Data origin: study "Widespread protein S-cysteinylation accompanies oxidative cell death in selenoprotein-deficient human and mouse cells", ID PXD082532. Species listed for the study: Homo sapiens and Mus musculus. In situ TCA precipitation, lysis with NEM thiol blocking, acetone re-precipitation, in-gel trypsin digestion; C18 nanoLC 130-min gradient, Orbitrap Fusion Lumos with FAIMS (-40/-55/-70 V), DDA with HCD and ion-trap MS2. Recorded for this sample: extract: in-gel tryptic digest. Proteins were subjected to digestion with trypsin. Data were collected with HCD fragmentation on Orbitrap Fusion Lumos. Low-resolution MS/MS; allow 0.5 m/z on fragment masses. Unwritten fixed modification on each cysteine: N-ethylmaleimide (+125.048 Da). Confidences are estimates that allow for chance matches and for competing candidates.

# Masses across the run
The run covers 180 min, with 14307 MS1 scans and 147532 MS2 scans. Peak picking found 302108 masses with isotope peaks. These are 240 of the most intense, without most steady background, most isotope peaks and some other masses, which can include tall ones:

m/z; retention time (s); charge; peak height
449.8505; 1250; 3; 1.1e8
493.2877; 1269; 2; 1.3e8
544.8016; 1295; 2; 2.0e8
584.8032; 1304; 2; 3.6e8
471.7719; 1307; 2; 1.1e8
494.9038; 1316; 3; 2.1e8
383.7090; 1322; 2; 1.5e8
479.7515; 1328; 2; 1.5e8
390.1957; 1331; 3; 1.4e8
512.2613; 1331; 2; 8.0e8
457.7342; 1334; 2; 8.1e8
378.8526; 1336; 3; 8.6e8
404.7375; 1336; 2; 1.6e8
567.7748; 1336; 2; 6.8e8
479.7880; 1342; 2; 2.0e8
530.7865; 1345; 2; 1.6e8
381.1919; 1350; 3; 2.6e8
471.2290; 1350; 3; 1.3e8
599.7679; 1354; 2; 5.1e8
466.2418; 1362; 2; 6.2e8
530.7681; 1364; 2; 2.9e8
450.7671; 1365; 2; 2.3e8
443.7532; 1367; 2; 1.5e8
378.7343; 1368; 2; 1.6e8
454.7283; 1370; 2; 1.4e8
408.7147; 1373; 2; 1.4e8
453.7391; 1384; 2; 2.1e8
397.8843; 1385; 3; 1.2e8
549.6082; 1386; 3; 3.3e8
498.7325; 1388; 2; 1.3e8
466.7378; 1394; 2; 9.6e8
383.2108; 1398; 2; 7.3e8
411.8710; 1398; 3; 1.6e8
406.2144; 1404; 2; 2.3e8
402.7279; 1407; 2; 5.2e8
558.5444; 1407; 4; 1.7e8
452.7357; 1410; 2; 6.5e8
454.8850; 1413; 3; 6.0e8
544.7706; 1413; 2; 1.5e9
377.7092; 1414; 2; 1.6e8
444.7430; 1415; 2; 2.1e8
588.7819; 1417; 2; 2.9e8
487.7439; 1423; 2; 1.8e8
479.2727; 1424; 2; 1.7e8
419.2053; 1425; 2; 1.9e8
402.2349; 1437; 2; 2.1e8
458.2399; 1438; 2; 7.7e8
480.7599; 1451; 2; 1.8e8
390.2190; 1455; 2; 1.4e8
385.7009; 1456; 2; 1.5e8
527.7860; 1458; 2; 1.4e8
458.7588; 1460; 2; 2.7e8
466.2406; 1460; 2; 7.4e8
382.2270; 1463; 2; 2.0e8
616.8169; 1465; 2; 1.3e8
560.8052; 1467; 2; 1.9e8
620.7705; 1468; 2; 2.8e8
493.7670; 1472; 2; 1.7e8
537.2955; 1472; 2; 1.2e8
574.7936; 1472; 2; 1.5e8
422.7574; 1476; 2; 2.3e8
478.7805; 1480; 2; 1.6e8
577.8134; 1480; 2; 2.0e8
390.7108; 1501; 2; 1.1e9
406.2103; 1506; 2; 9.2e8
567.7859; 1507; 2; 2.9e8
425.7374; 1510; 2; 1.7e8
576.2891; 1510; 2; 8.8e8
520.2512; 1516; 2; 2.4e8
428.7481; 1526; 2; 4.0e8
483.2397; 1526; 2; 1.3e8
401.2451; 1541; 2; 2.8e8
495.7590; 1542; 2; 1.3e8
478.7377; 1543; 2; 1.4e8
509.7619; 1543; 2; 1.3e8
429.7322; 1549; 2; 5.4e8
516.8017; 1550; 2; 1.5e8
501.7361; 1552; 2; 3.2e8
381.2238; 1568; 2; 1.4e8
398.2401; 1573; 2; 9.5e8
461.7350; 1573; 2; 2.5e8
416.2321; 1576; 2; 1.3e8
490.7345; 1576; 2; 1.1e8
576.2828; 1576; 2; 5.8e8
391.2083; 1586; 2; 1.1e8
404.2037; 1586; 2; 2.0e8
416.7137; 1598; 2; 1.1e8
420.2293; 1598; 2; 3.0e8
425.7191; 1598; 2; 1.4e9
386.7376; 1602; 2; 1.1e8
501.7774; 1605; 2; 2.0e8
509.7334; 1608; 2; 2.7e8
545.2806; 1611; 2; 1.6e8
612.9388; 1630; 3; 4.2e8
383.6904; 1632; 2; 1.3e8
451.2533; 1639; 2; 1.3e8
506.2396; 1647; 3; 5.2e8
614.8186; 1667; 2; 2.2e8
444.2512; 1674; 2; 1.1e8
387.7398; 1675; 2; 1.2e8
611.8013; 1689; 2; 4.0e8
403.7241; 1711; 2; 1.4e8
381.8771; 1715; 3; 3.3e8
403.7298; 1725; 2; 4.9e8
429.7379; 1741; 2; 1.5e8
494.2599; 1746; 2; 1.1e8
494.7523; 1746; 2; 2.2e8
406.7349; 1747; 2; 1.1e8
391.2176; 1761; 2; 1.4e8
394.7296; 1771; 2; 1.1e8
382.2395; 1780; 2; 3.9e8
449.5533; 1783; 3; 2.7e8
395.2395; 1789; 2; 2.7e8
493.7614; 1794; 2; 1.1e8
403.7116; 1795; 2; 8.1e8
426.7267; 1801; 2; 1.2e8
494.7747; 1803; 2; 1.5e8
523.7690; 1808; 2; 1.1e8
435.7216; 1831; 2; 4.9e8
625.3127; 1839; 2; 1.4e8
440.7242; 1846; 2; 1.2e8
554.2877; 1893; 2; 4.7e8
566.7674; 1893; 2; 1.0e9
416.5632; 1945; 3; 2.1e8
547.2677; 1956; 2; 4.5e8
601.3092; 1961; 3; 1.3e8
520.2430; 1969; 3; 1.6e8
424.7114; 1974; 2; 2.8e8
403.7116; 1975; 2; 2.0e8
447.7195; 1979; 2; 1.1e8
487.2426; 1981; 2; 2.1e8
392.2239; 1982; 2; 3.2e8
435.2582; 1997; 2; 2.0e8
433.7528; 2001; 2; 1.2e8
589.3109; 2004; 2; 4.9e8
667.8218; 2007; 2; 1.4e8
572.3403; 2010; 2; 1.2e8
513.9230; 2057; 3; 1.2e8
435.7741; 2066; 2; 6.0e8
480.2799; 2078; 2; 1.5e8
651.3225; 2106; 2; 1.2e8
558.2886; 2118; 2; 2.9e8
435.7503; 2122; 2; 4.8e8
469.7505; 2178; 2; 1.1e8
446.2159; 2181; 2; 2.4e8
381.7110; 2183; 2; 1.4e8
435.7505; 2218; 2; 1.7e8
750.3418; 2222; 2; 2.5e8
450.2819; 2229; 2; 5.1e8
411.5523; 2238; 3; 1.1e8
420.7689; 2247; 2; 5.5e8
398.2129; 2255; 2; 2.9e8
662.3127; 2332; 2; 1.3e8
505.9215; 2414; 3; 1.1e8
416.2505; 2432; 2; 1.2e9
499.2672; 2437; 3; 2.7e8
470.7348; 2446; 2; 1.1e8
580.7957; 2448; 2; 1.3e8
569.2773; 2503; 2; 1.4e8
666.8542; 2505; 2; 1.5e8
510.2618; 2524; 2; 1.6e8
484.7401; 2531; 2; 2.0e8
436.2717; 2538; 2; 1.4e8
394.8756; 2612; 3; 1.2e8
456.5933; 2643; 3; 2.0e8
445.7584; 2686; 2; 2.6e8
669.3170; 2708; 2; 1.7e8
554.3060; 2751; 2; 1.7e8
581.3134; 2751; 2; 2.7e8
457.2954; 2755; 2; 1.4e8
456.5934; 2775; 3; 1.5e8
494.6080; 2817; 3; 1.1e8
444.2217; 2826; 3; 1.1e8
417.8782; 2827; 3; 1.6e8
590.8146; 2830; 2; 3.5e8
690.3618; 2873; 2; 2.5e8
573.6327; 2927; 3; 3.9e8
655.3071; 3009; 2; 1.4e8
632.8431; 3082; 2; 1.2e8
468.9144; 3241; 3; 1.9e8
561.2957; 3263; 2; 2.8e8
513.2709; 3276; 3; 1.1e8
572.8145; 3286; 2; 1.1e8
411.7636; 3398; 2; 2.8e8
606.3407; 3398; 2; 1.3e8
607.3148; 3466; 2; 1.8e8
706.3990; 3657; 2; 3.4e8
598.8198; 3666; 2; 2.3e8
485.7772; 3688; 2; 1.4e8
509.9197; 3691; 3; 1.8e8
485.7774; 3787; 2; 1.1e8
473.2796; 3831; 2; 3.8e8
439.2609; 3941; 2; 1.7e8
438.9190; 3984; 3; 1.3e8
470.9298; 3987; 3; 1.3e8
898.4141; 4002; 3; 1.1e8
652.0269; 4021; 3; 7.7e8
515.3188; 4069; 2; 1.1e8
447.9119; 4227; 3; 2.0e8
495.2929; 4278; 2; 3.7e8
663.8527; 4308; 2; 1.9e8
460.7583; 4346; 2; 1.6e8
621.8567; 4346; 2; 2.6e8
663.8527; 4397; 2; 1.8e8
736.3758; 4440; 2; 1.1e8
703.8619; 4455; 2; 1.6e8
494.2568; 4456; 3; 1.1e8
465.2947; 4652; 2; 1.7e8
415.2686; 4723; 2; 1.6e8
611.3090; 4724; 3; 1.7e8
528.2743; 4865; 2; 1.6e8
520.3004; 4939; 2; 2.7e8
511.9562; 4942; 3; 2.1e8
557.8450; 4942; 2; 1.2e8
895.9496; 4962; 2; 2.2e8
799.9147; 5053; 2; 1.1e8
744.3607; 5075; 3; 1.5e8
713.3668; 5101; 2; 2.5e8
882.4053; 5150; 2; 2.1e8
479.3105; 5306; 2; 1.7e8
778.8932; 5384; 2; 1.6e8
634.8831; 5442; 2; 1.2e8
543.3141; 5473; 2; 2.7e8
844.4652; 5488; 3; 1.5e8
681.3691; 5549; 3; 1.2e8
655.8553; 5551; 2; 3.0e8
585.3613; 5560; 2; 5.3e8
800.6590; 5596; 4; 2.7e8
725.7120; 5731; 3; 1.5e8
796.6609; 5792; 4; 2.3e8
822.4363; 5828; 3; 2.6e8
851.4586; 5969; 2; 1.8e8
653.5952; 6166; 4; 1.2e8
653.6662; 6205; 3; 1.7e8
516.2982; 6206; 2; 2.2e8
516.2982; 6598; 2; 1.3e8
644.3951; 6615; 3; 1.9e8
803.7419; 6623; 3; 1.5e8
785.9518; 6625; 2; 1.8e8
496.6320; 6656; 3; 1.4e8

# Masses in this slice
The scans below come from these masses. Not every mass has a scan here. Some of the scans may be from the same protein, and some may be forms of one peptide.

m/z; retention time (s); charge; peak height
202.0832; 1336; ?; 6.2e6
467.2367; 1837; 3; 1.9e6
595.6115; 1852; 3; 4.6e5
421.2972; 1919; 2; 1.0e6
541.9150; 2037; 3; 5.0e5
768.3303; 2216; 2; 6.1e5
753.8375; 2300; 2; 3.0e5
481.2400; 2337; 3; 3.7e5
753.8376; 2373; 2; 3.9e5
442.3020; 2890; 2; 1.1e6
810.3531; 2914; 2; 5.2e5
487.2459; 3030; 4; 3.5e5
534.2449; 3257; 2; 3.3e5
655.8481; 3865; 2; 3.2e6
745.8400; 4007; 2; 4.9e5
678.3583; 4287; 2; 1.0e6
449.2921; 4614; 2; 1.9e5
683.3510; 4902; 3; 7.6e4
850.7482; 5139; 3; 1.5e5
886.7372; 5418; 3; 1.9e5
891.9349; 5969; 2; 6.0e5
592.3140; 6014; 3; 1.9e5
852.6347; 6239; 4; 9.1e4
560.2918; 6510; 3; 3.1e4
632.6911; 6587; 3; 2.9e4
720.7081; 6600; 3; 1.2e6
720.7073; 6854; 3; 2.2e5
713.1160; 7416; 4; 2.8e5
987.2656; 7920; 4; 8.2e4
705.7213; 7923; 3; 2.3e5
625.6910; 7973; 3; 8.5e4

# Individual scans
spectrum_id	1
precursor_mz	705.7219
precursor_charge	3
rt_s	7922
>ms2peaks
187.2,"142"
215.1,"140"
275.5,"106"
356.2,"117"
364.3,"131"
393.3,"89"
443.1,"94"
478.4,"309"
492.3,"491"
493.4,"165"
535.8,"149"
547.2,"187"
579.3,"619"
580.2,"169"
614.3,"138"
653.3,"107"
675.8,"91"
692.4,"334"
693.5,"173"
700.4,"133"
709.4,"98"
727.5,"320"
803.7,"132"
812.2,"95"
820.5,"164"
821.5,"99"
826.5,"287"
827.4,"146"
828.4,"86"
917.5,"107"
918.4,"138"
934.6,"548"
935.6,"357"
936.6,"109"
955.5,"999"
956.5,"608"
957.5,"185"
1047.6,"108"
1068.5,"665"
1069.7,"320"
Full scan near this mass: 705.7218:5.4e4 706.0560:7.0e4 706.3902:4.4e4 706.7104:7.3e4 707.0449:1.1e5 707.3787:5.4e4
Peptide candidates: {"[Acetyl]-FLSHSLVELLNQISPTFK": "55%"}
Matched peaks: [(364.3, "b6²⁺"), (478.4, "b8²⁺"), (492.3, "y4"), (493.4, "y4+i"), (579.3, "y5"), (580.2, "y5+i"), (614.3, "b5"), (692.4, "y6"), (693.5, "y6+i"), (709.4, "b6-H2O"), (727.5, "b6"), (803.7, "b14-H2O²⁺"), (812.2, "b14²⁺"), (820.5, "y7"), (821.5, "y7+i"), (826.5, "b7"), (827.4, "b7+i"), (917.5, "y8-NH3"), (934.6, "y8"), (935.6, "y8+i"), (955.5, "b8"), (956.5, "b8+i"), (1047.6, "y9"), (1068.5, "b9"), (1069.7, "b9+i")]

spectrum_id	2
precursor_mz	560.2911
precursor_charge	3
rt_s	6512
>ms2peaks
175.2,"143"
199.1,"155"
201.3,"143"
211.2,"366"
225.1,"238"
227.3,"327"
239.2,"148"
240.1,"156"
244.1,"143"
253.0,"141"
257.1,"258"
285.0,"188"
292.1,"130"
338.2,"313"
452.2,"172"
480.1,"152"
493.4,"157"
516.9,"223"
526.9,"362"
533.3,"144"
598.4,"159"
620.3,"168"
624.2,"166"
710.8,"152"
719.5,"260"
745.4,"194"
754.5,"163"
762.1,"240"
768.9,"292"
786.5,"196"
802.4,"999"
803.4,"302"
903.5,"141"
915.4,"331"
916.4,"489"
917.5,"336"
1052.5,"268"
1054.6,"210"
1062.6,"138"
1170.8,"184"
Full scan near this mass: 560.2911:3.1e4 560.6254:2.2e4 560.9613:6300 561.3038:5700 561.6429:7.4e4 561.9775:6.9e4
Peptide candidates: {"[Acetyl]-IENIDHLGFFIYR": "80%"}
Matched peaks: [(175.2, "y1"), (257.1, "a2 or b4²⁺"), (285.0, "b2"), (338.2, "y2"), (526.9, "y8²⁺"), (598.4, "y4"), (745.4, "y5"), (802.4, "y6"), (803.4, "y6+i"), (915.4, "y7"), (916.4, "b8-H2O"), (917.5, "b8-H2O+i"), (1052.5, "y8")]

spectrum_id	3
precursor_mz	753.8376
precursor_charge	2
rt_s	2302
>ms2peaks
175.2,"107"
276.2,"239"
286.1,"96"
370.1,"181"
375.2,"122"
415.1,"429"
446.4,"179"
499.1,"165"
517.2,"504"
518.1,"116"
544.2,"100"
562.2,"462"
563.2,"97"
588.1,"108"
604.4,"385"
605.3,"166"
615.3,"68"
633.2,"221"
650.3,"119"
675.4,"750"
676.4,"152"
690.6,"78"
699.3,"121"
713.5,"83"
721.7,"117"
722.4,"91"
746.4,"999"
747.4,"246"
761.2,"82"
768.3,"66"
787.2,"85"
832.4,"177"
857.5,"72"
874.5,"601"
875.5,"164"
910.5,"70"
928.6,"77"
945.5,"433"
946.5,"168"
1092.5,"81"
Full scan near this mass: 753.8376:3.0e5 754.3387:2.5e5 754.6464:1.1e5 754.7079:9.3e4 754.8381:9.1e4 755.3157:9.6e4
Peptide candidates: {"CGEM[Oxidation]AQAASAAVTR": "99%"}
Matched peaks: [(175.2, "y1"), (276.2, "y2"), (286.1, "b2"), (375.2, "y3"), (415.1, "b3"), (446.4, "y4"), (517.2, "y5"), (518.1, "y5+i"), (544.2, "b4-H2O"), (562.2, "b4"), (563.2, "b4+i"), (604.4, "y6"), (605.3, "y6+i"), (615.3, "b5-H2O"), (633.2, "b5"), (675.4, "y7"), (676.4, "y7+i"), (746.4, "y8"), (747.4, "y8+i"), (761.2, "b6"), (832.4, "b7"), (857.5, "y9-NH3"), (874.5, "y9"), (875.5, "y9+i"), (928.6, "y10-NH3"), (945.5, "y10"), (946.5, "y10+i"), (1092.5, "y11")]

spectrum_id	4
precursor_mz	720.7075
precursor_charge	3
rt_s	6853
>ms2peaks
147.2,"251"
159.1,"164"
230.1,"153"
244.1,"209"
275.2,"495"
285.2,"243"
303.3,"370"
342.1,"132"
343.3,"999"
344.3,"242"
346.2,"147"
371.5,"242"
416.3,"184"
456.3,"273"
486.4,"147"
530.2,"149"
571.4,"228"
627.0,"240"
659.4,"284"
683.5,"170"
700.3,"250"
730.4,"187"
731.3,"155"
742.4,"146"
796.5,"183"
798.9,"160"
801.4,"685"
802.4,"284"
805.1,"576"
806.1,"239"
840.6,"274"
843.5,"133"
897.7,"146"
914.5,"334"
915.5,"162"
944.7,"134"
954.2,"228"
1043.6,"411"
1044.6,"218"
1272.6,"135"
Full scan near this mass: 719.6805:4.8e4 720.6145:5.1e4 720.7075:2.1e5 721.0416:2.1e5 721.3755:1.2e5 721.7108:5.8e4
Peptide candidates: {"[Acetyl]-LFLNETQTQEITEDIPVK": "85%"}
Matched peaks: [(147.2, "y1"), (275.2, "a2"), (285.2, "b2-H2O"), (303.3, "b2"), (343.3, "y3"), (416.3, "b3"), (456.3, "y4"), (571.4, "y5"), (659.4, "b5"), (683.5, "y6-NH3"), (700.3, "y6"), (742.4, "b6-H2O or y13-H2O²⁺"), (801.4, "y7"), (802.4, "y7+i"), (914.5, "y8"), (915.5, "y8+i"), (1043.6, "y9"), (1044.6, "y9+i"), (1272.6, "y11")]

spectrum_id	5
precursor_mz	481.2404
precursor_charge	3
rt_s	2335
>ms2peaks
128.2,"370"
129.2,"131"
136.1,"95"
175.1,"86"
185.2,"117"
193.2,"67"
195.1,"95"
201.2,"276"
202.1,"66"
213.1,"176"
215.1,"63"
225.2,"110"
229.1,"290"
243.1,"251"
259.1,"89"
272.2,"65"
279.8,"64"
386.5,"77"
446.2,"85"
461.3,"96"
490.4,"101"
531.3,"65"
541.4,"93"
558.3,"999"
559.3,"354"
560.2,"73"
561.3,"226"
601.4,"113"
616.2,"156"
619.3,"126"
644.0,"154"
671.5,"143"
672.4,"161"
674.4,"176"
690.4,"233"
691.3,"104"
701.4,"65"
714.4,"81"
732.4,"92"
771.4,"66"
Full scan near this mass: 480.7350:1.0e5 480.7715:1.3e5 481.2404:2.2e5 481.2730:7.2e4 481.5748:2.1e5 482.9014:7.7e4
Peptide candidates: {"[Acetyl]-LGYEEHIPGQTR": "85%"}
Matched peaks: [(128.2, "a1"), (136.1, "Y immonium"), (175.1, "y1"), (185.2, "a2"), (195.1, "b2-H2O"), (213.1, "b2"), (259.1, "y2-NH3"), (279.8, "y5²⁺"), (461.3, "y4"), (541.4, "y5-NH3"), (558.3, "y5"), (559.3, "y5+i"), (644.0, "y11²⁺"), (671.5, "y6"), (771.4, "b6")]

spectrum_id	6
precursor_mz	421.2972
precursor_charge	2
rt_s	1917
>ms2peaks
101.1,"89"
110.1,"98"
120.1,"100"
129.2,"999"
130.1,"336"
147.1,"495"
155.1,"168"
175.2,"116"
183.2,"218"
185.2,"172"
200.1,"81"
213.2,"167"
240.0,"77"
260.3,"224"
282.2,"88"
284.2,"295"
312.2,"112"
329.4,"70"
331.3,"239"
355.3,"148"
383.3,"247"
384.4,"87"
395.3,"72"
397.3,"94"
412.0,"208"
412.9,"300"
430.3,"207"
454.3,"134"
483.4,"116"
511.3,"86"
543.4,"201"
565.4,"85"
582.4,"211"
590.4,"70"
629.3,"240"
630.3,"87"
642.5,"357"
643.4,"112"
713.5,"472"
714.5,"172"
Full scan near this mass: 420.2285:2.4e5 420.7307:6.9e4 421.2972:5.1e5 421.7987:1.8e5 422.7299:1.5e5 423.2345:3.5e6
Peptide candidates: {"KAVLVALK": "99%"}
Matched peaks: [(101.1, "a1"), (129.2, "y1-H2O"), (147.1, "y1"), (183.2, "b2-NH3"), (200.1, "b2"), (260.3, "y2"), (282.2, "b3-NH3"), (331.3, "y3"), (395.3, "b4-NH3"), (430.3, "y4"), (483.4, "a5"), (511.3, "b5"), (543.4, "y5"), (565.4, "b6-NH3"), (582.4, "b6"), (642.5, "y6"), (643.4, "y6+i"), (713.5, "y7"), (714.5, "y7+i")]

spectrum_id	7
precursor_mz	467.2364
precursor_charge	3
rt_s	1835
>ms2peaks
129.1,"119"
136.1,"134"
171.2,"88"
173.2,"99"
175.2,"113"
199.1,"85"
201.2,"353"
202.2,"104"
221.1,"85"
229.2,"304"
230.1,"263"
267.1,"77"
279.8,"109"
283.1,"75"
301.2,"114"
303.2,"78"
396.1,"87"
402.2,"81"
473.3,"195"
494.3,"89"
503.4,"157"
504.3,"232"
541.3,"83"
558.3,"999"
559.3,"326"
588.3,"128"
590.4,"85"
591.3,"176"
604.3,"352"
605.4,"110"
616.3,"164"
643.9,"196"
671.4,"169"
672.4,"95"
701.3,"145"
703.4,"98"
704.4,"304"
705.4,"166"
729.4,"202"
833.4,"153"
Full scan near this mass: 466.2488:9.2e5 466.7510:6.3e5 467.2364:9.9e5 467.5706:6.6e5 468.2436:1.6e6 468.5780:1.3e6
Relative to scan 5, this peptide measures about 42.01 Da lighter. Shared peaks include scan 5's y1, y5, y5²⁺, y6 and y11²⁺. Shifted by that mass: that scan's b2 to 171.2, b6 to 729.4.
Peptide candidates: {"LGYEEHIPGQTR": "99%"}
Matched peaks: [(136.1, "Y immonium"), (171.2, "b2"), (175.2, "y1"), (279.8, "y5²⁺"), (541.3, "y5-NH3"), (558.3, "y5"), (559.3, "y5+i"), (604.3, "b11-H2O²⁺"), (643.9, "y11²⁺"), (671.4, "y6"), (672.4, "y6+i"), (729.4, "b6")]

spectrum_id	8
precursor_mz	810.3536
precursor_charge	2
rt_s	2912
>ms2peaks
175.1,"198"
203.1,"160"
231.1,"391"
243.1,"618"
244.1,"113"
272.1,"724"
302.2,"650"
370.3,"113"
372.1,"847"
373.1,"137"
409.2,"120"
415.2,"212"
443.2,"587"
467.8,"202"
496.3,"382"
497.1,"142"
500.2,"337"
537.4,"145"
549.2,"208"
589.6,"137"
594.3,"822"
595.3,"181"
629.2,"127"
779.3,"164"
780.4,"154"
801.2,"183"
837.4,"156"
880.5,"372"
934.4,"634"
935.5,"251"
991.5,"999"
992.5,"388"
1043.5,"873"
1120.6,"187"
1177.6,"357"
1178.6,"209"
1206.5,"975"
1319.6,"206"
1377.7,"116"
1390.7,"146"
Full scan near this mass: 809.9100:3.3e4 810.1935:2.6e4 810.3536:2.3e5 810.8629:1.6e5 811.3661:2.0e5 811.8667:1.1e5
Peptide candidates: none found

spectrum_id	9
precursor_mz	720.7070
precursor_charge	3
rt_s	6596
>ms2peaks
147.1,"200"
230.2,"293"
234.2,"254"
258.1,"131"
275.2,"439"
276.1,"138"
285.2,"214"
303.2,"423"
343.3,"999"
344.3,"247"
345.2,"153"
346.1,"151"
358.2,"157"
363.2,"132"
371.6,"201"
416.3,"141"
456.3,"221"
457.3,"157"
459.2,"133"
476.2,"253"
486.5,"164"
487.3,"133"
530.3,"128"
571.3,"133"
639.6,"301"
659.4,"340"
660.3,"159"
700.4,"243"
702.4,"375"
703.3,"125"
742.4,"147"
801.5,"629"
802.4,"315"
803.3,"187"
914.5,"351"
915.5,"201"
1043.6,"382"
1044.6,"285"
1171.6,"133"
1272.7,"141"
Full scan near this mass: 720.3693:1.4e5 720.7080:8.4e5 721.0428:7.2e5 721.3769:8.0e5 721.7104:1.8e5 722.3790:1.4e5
Same precursor as scan 4, but 4 min earlier. The peaks in common include scan 4's y3, y4, y5, y6, y7, y8, y9 and y11.
Peptide candidates: {"[Acetyl]-LFLNETQTQEITEDIPVK": "80%"}
Matched peaks: [(147.1, "y1"), (275.2, "a2"), (285.2, "b2-H2O"), (303.2, "b2"), (343.3, "y3"), (416.3, "b3"), (456.3, "y4"), (530.3, "b4"), (571.3, "y5"), (659.4, "b5"), (660.3, "b5+i"), (700.4, "y6"), (742.4, "b6-H2O or y13-H2O²⁺"), (801.5, "y7"), (802.4, "y7+i"), (914.5, "y8"), (915.5, "y8+i"), (1043.6, "y9"), (1044.6, "y9+i"), (1171.6, "y10"), (1272.7, "y11")]

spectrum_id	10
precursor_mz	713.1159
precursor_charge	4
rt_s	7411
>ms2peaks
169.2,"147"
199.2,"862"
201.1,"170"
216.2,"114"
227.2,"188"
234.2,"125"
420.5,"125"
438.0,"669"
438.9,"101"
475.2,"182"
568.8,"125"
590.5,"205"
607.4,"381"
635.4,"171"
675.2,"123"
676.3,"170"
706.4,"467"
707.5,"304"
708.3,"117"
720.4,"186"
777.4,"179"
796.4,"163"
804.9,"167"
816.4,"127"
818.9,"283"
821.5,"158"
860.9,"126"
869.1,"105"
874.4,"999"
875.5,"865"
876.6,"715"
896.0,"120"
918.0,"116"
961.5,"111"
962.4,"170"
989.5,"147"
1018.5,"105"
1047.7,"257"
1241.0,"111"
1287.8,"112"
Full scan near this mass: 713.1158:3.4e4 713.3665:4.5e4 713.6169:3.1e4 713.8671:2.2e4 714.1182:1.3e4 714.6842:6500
Peptide candidates: no confident match

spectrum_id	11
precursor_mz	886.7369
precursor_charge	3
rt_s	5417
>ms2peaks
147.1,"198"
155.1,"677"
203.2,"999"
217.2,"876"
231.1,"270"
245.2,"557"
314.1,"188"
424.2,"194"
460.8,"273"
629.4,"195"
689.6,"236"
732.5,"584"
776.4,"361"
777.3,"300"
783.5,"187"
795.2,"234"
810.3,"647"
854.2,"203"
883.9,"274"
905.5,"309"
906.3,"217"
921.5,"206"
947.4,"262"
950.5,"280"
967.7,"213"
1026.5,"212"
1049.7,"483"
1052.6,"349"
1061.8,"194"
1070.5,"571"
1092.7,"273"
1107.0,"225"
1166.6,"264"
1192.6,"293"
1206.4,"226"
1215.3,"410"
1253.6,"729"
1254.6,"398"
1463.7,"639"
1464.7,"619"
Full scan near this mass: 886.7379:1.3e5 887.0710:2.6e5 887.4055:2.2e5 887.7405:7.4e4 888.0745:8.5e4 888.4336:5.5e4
Peptide candidates: {"VM[Oxidation]PFSTACNTPLSNFESHQNYK with an M+2 precursor": "98%"}
Matched peaks: [(147.1, "y1"), (424.2, "y3"), (689.6, "y5"), (732.5, "y12²⁺"), (776.4, "y6"), (905.5, "y7"), (906.3, "y7+i"), (950.5, "a8"), (1052.6, "y8"), (1166.6, "y9"), (1253.6, "y10"), (1254.6, "y10+i"), (1463.7, "y12"), (1464.7, "y12+i")]

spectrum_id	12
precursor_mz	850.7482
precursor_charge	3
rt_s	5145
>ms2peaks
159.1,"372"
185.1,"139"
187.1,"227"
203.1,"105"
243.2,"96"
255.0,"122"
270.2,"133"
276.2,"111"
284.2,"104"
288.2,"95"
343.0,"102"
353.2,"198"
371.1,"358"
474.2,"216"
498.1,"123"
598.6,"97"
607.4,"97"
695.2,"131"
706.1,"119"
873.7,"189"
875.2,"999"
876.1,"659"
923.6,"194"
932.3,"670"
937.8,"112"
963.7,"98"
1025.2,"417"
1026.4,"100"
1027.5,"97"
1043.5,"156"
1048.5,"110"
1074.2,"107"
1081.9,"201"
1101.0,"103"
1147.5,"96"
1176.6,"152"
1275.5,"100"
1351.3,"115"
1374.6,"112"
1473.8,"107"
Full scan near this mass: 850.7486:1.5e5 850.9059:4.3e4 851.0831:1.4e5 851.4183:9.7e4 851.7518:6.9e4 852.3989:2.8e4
Peptide candidates: {"GETTLWNPGCDHAGIATQVVVEK": "90%"}
Matched peaks: [(159.1, "W immonium"), (187.1, "b2"), (270.2, "b3-H2O"), (276.2, "y2"), (288.2, "b3"), (371.1, "b4-H2O"), (474.2, "y4"), (873.7, "y8"), (875.2, "y16²⁺ or b16²⁺"), (932.3, "y17²⁺"), (1025.2, "y18²⁺"), (1043.5, "y10"), (1081.9, "y19²⁺")]

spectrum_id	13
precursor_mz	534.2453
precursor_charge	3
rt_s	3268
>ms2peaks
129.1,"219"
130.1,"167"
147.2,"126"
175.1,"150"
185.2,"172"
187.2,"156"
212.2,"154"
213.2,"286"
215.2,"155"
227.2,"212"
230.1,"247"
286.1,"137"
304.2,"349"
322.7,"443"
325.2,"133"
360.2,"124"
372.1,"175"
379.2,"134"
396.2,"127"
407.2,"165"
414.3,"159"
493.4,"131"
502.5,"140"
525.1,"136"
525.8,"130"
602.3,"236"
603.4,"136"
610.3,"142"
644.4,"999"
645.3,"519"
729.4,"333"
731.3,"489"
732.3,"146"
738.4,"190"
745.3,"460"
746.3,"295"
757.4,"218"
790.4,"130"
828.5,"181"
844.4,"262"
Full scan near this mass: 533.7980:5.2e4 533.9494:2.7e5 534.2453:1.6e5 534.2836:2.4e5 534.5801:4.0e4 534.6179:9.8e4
Peptide candidates: unidentified

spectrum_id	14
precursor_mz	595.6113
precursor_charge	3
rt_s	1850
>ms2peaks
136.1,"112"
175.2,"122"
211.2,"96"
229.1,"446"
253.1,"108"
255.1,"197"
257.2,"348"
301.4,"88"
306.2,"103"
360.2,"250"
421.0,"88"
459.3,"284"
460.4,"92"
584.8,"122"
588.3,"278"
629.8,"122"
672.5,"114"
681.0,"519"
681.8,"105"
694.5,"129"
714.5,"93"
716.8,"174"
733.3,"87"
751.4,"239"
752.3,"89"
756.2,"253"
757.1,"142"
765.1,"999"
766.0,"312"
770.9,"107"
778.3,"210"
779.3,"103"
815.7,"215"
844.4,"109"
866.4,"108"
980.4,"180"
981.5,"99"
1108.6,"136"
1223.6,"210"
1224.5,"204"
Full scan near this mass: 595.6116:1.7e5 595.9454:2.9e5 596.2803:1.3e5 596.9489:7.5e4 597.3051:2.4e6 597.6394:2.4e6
Peptide candidates: {"[Acetyl]-ITPAHDQNDYEVGQR": "85%"}
Matched peaks: [(136.1, "Y immonium"), (175.2, "y1"), (229.1, "a2"), (257.2, "b2"), (360.2, "y3"), (459.3, "y4"), (588.3, "y5"), (681.0, "y11²⁺"), (716.8, "y12²⁺"), (751.4, "y6"), (752.3, "y6+i"), (765.1, "y13²⁺"), (815.7, "y14²⁺"), (866.4, "y7"), (980.4, "y8"), (981.5, "y8+i"), (1108.6, "y9"), (1223.6, "y10"), (1224.5, "y10+i")]

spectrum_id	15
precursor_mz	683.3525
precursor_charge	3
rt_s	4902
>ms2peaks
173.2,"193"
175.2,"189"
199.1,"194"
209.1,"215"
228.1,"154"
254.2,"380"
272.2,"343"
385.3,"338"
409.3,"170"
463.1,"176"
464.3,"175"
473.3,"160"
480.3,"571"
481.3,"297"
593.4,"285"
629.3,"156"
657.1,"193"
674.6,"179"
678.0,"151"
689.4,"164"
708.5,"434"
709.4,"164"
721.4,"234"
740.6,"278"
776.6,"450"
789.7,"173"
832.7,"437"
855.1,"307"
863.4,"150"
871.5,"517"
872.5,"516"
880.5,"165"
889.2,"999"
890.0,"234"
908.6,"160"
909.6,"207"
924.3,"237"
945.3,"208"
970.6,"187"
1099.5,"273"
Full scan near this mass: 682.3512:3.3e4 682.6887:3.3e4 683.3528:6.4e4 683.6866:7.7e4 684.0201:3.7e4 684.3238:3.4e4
Peptide candidates: {"[Acetyl]-TQLIAHDKEVYDIAFSR": "85%"}
Matched peaks: [(175.2, "y1"), (254.2, "b2-H2O"), (272.2, "b2"), (385.3, "b3"), (409.3, "y3"), (480.3, "y4"), (593.4, "y5"), (689.4, "b6-NH3"), (708.5, "y6"), (709.4, "y6+i"), (740.6, "y12²⁺"), (832.7, "y14²⁺"), (871.5, "y7"), (889.2, "y15²⁺"), (970.6, "y8"), (1099.5, "y9")]

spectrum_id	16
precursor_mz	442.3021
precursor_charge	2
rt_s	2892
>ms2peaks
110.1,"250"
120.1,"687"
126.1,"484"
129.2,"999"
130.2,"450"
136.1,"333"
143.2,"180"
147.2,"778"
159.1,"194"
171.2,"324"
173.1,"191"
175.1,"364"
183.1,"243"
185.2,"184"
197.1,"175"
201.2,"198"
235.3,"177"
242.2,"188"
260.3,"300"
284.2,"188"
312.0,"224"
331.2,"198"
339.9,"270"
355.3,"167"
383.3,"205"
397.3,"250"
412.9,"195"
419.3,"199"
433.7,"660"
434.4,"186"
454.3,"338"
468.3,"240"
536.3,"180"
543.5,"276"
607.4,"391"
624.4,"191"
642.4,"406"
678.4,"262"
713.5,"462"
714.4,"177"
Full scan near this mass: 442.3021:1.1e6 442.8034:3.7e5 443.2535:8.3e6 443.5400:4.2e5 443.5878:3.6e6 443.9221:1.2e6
Compared with scan 6, this peptide measures about 42.01 Da heavier. Recurring here: that scan's y1, y2, y3, y5, y6 and y7. Shifted by that mass: that scan's b2 to 242.2, b6 to 624.4.
Peptide candidates: {"[Acetyl]-KAVLVALK": "90%"}
Matched peaks: [(129.2, "y1-H2O"), (143.2, "a1"), (147.2, "y1"), (171.2, "b1"), (242.2, "b2"), (260.3, "y2"), (331.2, "y3"), (433.7, "prec-H2O²⁺"), (454.3, "b4"), (536.3, "b5-NH3"), (543.5, "y5"), (607.4, "b6-NH3"), (624.4, "b6"), (642.4, "y6"), (713.5, "y7"), (714.4, "y7+i")]

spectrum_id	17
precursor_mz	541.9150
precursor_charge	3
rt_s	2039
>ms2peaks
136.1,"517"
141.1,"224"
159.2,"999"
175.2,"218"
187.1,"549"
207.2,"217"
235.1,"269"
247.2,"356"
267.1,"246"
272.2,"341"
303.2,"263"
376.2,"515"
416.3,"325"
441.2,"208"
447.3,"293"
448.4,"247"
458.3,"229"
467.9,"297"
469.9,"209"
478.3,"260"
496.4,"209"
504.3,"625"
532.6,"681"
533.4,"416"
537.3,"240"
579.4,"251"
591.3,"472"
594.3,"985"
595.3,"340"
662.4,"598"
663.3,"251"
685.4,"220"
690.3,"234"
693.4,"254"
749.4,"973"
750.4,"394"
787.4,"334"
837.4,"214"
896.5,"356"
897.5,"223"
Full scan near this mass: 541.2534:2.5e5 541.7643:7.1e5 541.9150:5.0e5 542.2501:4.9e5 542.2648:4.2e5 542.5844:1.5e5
Peptide candidates: {"[Delta:H(2)C(2)]-YGEAGEGPGWGGAHPR": "90%"}
Matched peaks: [(136.1, "Y immonium"), (159.2, "W immonium"), (175.2, "y1"), (247.2, "b2"), (272.2, "y2"), (376.2, "b3"), (447.3, "b4"), (467.9, "y9²⁺"), (496.4, "y10²⁺"), (504.3, "b5"), (537.3, "y5"), (594.3, "y6"), (595.3, "y6+i"), (690.3, "b7"), (787.4, "b8"), (837.4, "y8")]

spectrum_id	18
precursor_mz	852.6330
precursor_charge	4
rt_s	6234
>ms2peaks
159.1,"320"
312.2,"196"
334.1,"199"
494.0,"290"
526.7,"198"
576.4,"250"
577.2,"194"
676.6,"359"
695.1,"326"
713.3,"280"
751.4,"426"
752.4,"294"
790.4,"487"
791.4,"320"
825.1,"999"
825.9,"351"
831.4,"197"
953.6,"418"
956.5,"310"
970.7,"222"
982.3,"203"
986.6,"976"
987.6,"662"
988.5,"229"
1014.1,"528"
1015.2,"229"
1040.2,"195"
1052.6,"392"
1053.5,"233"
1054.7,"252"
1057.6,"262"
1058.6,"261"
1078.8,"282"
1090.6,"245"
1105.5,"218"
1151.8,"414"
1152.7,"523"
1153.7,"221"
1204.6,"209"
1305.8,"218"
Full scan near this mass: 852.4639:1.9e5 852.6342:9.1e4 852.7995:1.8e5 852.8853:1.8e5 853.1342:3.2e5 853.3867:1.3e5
Peptide candidates: {"ISEVFDCWFESGSM[Oxidation]PYAQVHYPFENKR": "90%"}
Matched peaks: [(159.1, "W immonium"), (312.2, "b3-H2O"), (576.4, "b5"), (676.6, "y17³⁺"), (695.1, "y11²⁺"), (790.4, "y6"), (791.4, "y6+i"), (825.1, "y13²⁺"), (953.6, "y7"), (970.7, "y16²⁺"), (1014.1, "y17²⁺"), (1078.8, "y18²⁺ or b26³⁺"), (1090.6, "y8"), (1105.5, "b8")]

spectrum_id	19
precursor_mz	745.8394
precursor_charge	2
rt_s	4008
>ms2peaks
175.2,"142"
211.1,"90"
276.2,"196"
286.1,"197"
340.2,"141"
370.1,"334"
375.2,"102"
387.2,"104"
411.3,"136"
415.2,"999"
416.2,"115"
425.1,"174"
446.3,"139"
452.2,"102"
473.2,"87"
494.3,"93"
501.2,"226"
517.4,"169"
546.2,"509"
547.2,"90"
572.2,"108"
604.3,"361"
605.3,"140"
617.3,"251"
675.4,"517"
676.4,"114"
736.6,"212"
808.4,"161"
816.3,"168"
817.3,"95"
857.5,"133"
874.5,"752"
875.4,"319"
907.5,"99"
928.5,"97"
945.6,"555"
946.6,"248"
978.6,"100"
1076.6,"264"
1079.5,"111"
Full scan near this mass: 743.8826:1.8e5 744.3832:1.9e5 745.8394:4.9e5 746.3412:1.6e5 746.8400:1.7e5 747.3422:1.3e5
Compared with scan 3, the neutral mass is about 16.00 Da lighter. The peaks in common include that scan's y2, y3, y4, y5, y6, y7, y9 and y10. Moved by the same mass: scan 3's b4 to 546.2, b5 to 617.3, b7 to 816.3, y11 to 1076.6.
Peptide candidates: {"CGEMAQAASAAVTR": "99%"}
Matched peaks: [(175.2, "y1"), (276.2, "y2"), (286.1, "b2"), (375.2, "y3"), (387.2, "a3"), (415.2, "b3"), (416.2, "b3+i"), (446.3, "y4"), (517.4, "y5"), (546.2, "b4"), (547.2, "b4+i"), (604.3, "y6"), (605.3, "y6+i"), (617.3, "b5"), (675.4, "y7"), (676.4, "y7+i"), (816.3, "b7"), (817.3, "b7+i"), (857.5, "y9-NH3"), (874.5, "y9"), (875.4, "y9+i"), (928.5, "y10-NH3"), (945.6, "y10"), (946.6, "y10+i"), (1076.6, "y11")]

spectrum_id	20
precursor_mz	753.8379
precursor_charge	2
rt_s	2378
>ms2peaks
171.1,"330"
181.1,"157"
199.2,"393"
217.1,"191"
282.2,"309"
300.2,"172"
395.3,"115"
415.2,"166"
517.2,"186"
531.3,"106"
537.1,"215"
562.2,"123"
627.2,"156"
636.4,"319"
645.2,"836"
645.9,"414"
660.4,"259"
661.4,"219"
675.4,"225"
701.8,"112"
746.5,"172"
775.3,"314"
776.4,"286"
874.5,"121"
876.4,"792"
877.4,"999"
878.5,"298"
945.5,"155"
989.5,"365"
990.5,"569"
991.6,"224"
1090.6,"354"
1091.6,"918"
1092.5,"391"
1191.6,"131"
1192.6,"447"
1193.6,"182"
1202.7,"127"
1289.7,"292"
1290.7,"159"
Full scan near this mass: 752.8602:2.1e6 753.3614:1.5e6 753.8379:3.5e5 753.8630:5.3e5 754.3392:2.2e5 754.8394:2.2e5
Same precursor as scan 3. The peaks in common include scan 3's b3, b4, y5, y7, y8, y9, y10 and y11.
Peptide candidates: {"CGEM[Oxidation]AQAASAAVTR": "90%"}
Matched peaks: [(415.2, "b3"), (517.2, "y5"), (562.2, "b4"), (675.4, "y7"), (746.5, "y8"), (874.5, "y9"), (945.5, "y10"), (990.5, "b9"), (991.6, "b9+i"), (1092.5, "y11")]

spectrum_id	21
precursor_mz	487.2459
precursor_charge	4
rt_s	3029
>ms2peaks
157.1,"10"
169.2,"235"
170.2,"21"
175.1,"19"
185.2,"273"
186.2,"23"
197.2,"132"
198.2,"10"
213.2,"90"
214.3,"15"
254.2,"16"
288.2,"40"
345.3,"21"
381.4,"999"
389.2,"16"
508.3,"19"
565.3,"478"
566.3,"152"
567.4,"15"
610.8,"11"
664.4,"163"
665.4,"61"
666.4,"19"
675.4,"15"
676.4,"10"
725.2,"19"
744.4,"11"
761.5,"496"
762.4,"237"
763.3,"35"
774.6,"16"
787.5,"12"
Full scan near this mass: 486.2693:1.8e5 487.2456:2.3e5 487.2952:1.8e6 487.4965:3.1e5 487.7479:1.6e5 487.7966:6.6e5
Peptide candidates: {"[Delta:H(2)C(2)]-TGTIVVEGHELHDEDIR": "35%"}
Matched peaks: [(185.2, "b2"), (288.2, "y2"), (381.4, "b4-H2O")]

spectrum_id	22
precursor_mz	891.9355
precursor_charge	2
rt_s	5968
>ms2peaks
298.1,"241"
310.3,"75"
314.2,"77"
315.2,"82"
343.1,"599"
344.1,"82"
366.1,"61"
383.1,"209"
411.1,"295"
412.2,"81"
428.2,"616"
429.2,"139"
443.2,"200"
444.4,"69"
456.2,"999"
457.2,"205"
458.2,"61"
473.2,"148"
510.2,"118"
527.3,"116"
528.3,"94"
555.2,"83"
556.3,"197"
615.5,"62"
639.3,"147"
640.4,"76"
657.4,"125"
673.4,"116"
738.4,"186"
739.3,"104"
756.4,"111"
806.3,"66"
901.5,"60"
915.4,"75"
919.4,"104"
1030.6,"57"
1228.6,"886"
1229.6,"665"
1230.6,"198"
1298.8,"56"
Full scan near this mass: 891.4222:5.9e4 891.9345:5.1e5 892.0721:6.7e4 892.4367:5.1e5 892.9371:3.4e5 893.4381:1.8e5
Peptide candidates: {"CNLVPTDEITVYYK": "99%"}
Matched peaks: [(310.3, "y2"), (315.2, "a2"), (343.1, "b2"), (428.2, "a3"), (456.2, "b3"), (457.2, "b3+i"), (473.2, "y3"), (527.3, "a4"), (555.2, "b4"), (673.4, "y5"), (915.4, "y7"), (1030.6, "y8"), (1228.6, "y10"), (1229.6, "y10+i")]

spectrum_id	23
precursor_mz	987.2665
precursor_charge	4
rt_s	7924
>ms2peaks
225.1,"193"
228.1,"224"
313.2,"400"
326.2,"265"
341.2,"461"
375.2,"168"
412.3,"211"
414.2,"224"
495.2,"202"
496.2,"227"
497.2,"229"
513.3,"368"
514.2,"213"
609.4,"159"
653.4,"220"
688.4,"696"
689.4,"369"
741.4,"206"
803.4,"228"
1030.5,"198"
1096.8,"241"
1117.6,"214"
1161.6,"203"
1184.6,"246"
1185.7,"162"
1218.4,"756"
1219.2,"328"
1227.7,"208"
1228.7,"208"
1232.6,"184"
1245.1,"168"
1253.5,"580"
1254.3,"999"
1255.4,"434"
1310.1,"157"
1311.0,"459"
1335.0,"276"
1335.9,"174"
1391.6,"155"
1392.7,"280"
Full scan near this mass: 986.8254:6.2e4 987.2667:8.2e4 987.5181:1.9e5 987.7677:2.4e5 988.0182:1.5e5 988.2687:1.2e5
Peptide candidates: {"[Acetyl]-SLGNVIDPLDVIYGISLQGLHNQLLNSNLDPSEVEK": "35%"}
Matched peaks: [(225.1, "b2-H2O"), (375.2, "y3"), (414.2, "b4"), (495.2, "b5-H2O"), (496.2, "b5-NH3"), (513.3, "b5"), (609.4, "b6-NH3"), (688.4, "y6"), (689.4, "y6+i"), (741.4, "b7"), (803.4, "y7"), (1030.5, "y9"), (1117.6, "y10"), (1245.1, "b23²⁺"), (1253.5, "y23²⁺"), (1335.0, "y24²⁺"), (1391.6, "y25²⁺")]

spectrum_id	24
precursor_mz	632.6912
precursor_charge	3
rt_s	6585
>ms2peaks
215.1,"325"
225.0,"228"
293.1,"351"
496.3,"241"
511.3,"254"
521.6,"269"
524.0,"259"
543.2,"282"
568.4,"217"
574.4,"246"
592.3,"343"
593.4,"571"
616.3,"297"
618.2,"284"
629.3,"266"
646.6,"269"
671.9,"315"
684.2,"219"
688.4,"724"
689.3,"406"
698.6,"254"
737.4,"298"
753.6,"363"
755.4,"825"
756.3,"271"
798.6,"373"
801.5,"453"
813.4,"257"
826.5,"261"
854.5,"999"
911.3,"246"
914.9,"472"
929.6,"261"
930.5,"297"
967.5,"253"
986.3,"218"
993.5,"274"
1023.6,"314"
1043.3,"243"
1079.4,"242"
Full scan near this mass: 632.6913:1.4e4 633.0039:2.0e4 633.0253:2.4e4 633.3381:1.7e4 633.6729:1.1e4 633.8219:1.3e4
Peptide candidates: {"[Acetyl]-HIALDYVLQINVLQSK": "85%"}
Matched peaks: [(293.1, "b2"), (574.4, "y5"), (592.3, "b5"), (688.4, "y6"), (689.3, "y6+i"), (737.4, "b6-H2O"), (755.4, "b6"), (756.3, "b6+i"), (801.5, "y7"), (826.5, "a7"), (854.5, "b7"), (929.6, "y8"), (967.5, "b8")]

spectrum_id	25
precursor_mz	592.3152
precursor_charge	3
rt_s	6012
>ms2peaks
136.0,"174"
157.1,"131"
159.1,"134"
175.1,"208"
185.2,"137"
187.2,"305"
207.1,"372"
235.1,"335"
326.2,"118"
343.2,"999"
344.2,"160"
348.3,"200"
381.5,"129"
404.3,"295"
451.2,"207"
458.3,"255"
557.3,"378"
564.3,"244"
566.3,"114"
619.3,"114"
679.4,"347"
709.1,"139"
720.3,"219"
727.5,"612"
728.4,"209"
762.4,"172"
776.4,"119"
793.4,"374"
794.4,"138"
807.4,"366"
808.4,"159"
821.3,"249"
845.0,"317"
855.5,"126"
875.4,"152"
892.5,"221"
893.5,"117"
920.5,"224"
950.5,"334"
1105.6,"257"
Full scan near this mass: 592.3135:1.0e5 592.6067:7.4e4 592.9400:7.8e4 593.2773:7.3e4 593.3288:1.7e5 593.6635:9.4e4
Peptide candidates: {"CSIHLQLQGLVDPAR": "99%"}
Matched peaks: [(157.1, "y1-H2O"), (175.1, "y1"), (326.2, "y3-NH3"), (343.2, "y3"), (404.3, "b6²⁺"), (458.3, "y4"), (557.3, "y5"), (566.3, "b4"), (679.4, "b5"), (727.5, "y7"), (728.4, "y7+i"), (807.4, "b6"), (808.4, "b6+i"), (855.5, "y8"), (920.5, "b7"), (1105.6, "b9")]

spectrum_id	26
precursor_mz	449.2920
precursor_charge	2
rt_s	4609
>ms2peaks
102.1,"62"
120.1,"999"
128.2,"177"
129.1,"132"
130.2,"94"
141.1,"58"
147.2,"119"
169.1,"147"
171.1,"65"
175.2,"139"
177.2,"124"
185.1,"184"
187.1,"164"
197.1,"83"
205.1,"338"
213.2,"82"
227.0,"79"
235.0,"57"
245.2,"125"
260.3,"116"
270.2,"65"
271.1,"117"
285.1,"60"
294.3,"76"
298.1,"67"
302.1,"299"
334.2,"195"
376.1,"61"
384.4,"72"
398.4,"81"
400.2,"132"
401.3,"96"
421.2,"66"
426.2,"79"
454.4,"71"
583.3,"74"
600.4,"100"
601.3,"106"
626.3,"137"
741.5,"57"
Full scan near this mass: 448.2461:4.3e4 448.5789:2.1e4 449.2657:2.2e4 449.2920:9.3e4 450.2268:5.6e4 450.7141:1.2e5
Peptide candidates: {"[Delta:H(2)C(2)]-TGIQVLLK": "85%"}
Matched peaks: [(128.2, "b1"), (147.2, "y1"), (185.1, "b2"), (260.3, "y2"), (270.2, "a3"), (298.1, "b3"), (426.2, "b4"), (454.4, "y4-H2O"), (600.4, "y5")]

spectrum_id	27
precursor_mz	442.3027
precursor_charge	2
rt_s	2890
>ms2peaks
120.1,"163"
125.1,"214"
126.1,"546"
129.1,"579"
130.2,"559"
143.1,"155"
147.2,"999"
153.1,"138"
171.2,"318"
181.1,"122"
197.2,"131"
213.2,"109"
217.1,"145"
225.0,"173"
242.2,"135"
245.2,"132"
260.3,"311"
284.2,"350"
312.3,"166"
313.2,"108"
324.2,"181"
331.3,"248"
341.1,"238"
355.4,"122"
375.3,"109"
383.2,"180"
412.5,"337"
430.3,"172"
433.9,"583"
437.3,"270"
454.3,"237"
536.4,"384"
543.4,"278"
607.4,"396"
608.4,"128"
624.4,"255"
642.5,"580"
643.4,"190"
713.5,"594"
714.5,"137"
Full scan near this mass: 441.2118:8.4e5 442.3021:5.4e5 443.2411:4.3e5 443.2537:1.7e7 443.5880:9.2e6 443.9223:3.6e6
The same precursor as scan 16 and at about the same time. Shared peaks include that scan's b4, b6, y1, y2, y3, y5, y6 and y7.
Peptide candidates: {"[Acetyl]-KAVLVALK": "90%"}
Matched peaks: [(129.1, "y1-H2O"), (143.1, "a1"), (147.2, "y1"), (171.2, "b1"), (242.2, "b2"), (260.3, "y2"), (324.2, "b3-NH3"), (331.3, "y3"), (341.1, "b3"), (430.3, "y4"), (437.3, "b4-NH3"), (454.3, "b4"), (536.4, "b5-NH3"), (543.4, "y5"), (607.4, "b6-NH3"), (608.4, "b6-NH3+i"), (624.4, "b6"), (642.5, "y6"), (643.4, "y6+i"), (713.5, "y7"), (714.5, "y7+i")]

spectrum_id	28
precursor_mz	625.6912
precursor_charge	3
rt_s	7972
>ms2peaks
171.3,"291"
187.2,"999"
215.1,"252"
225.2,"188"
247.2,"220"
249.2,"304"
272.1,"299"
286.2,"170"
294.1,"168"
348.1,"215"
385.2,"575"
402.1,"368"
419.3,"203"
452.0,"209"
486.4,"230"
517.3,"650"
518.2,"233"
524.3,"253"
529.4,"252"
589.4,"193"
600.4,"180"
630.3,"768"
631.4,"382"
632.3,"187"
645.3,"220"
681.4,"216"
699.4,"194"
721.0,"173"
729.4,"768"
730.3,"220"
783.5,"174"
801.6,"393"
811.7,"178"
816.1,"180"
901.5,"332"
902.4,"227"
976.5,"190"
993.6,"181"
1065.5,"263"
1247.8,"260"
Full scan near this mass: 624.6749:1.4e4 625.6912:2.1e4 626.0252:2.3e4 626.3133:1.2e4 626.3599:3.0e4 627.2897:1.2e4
Peptide candidates: {"TLGLVDVLYTAVLDLNR": "99%"}
Matched peaks: [(187.2, "a2"), (215.1, "b2"), (272.1, "b3"), (385.2, "b4"), (402.1, "y3"), (517.3, "y4"), (518.2, "y4+i"), (529.4, "b10-H2O²⁺"), (589.4, "y10²⁺"), (630.3, "y5"), (631.4, "y5+i"), (729.4, "y6"), (730.3, "y6+i"), (901.5, "y8"), (902.4, "y8+i")]

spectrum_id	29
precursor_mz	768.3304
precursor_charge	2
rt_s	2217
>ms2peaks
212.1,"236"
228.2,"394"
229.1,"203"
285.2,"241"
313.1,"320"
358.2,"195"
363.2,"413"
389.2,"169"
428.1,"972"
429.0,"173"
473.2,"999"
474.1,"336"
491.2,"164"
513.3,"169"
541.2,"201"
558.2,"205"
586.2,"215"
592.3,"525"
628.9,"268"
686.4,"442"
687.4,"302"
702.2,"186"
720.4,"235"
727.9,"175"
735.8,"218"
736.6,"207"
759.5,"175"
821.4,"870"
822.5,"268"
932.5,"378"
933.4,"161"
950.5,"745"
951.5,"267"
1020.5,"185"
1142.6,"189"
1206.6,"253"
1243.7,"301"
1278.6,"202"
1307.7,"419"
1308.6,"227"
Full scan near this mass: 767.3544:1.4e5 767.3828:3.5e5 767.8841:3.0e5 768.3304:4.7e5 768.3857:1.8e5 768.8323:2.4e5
Peptide candidates: {"CEDLETQTQSEK": "99%"}
Matched peaks: [(358.2, "b2"), (363.2, "y3"), (473.2, "b3"), (474.1, "b3+i"), (491.2, "y4"), (558.2, "a4"), (586.2, "b4"), (592.3, "y5"), (720.4, "y6"), (759.5, "prec-H2O²⁺"), (821.4, "y7"), (822.5, "y7+i"), (950.5, "y8"), (951.5, "y8+i"), (1307.7, "y11"), (1308.6, "y11+i")]

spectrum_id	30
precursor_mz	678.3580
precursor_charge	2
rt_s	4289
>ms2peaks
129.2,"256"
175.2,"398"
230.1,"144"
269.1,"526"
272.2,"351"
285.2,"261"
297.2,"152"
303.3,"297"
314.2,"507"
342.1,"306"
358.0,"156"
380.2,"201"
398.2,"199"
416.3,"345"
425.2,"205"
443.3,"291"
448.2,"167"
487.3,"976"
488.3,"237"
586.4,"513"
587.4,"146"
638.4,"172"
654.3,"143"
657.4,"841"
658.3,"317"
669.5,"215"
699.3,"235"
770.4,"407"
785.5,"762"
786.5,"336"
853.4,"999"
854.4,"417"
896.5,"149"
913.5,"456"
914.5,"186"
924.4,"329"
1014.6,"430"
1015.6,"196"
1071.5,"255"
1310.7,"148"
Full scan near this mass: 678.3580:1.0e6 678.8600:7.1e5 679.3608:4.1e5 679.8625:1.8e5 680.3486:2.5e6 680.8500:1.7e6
Peptide candidates: {"CLTQQAVALQR": "99%"}
Matched peaks: [(175.2, "y1"), (285.2, "y2-H2O"), (303.3, "y2"), (314.2, "a2"), (342.1, "b2"), (398.2, "y3-H2O"), (416.3, "y3"), (425.2, "b3-H2O"), (443.3, "b3"), (487.3, "y4"), (488.3, "y4+i"), (586.4, "y5"), (587.4, "y5+i"), (657.4, "y6"), (658.3, "y6+i"), (669.5, "prec-H2O²⁺"), (699.3, "b5"), (770.4, "b6"), (785.5, "y7"), (786.5, "y7+i"), (896.5, "y8-NH3"), (913.5, "y8"), (914.5, "y8+i"), (1014.6, "y9"), (1015.6, "y9+i")]

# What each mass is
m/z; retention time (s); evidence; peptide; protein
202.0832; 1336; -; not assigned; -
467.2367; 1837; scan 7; LGYEEHIPGQTR; CLUH
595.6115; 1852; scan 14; [Acetyl]-ITPAHDQNDYEVGQR; VARS1
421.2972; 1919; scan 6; KAVLVALK; VARS1
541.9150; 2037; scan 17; [Delta:H(2)C(2)]-YGEAGEGPGWGGAHPR; VARS1
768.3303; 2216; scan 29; CEDLETQTQSEK; PODXL
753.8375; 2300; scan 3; CGEM[Oxidation]AQAASAAVTR; VARS1
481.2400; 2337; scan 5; [Acetyl]-LGYEEHIPGQTR; CLUH
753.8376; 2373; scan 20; CGEM[Oxidation]AQAASAAVTR; VARS1
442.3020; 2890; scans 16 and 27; [Acetyl]-KAVLVALK; VARS1
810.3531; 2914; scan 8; not assigned; -
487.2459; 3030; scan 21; [Delta:H(2)C(2)]-TGTIVVEGHELHDEDIR (only a guess); IARS1, if the peptide is right
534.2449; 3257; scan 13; not assigned; -
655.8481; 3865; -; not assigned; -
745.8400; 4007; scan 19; CGEMAQAASAAVTR; VARS1
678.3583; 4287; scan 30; CLTQQAVALQR; CLUH
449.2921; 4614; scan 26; [Delta:H(2)C(2)]-TGIQVLLK; CLUH
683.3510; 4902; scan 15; [Acetyl]-TQLIAHDKEVYDIAFSR; DCAF7
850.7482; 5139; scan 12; GETTLWNPGCDHAGIATQVVVEK; VARS1
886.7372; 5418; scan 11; VM[Oxidation]PFSTACNTPLSNFESHQNYK with an M+2 precursor; IARS1
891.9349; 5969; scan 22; CNLVPTDEITVYYK; IARS1
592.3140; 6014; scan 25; CSIHLQLQGLVDPAR; VARS1
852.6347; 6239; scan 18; ISEVFDCWFESGSM[Oxidation]PYAQVHYPFENKR; IARS1
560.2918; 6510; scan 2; [Acetyl]-IENIDHLGFFIYR (uncertain); ITM2B, if the peptide is right
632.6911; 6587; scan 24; [Acetyl]-HIALDYVLQINVLQSK; ACAP2
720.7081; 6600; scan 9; [Acetyl]-LFLNETQTQEITEDIPVK (uncertain); IARS1, if the peptide is right
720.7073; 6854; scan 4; [Acetyl]-LFLNETQTQEITEDIPVK; IARS1
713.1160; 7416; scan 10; not assigned; -
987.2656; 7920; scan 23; [Acetyl]-SLGNVIDPLDVIYGISLQGLHNQLLNSNLDPSEVEK (only a guess); VARS1, if the peptide is right
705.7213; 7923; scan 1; [Acetyl]-FLSHSLVELLNQISPTFK (uncertain); CLUH, if the peptide is right
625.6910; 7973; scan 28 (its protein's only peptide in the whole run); TLGLVDVLYTAVLDLNR; GARRE1 (rests on one peptide)

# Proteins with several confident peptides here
- Scans 3, 6, 12, 14, 16, 17, 19, 20, 25 and 27: 6 peptides of Valine--tRNA ligase (VARS1, P26640, Homo sapiens). These scans cover residues 24-39, 372-394, 592-606, 638-645, 682-695 and 1185-1199 of its 1264 residues. Scan 23 may belong here too.
- Scans 4, 11, 18 and 22: 4 peptides of Isoleucine--tRNA ligase, cytoplasmic (IARS1, P41252, Homo sapiens). These scans cover residues 178-199, 520-546, 1001-1014 and 1227-1244 of its 1262 residues. Scans 9 and 21 may belong here too.
- Scans 5, 7, 26 and 30: 3 peptides of Clustered mitochondria protein homolog (CLUH, O75153, Homo sapiens). These scans cover residues 344-355, 937-944 and 1196-1206 of its 1309 residues. Scan 1 may belong here too.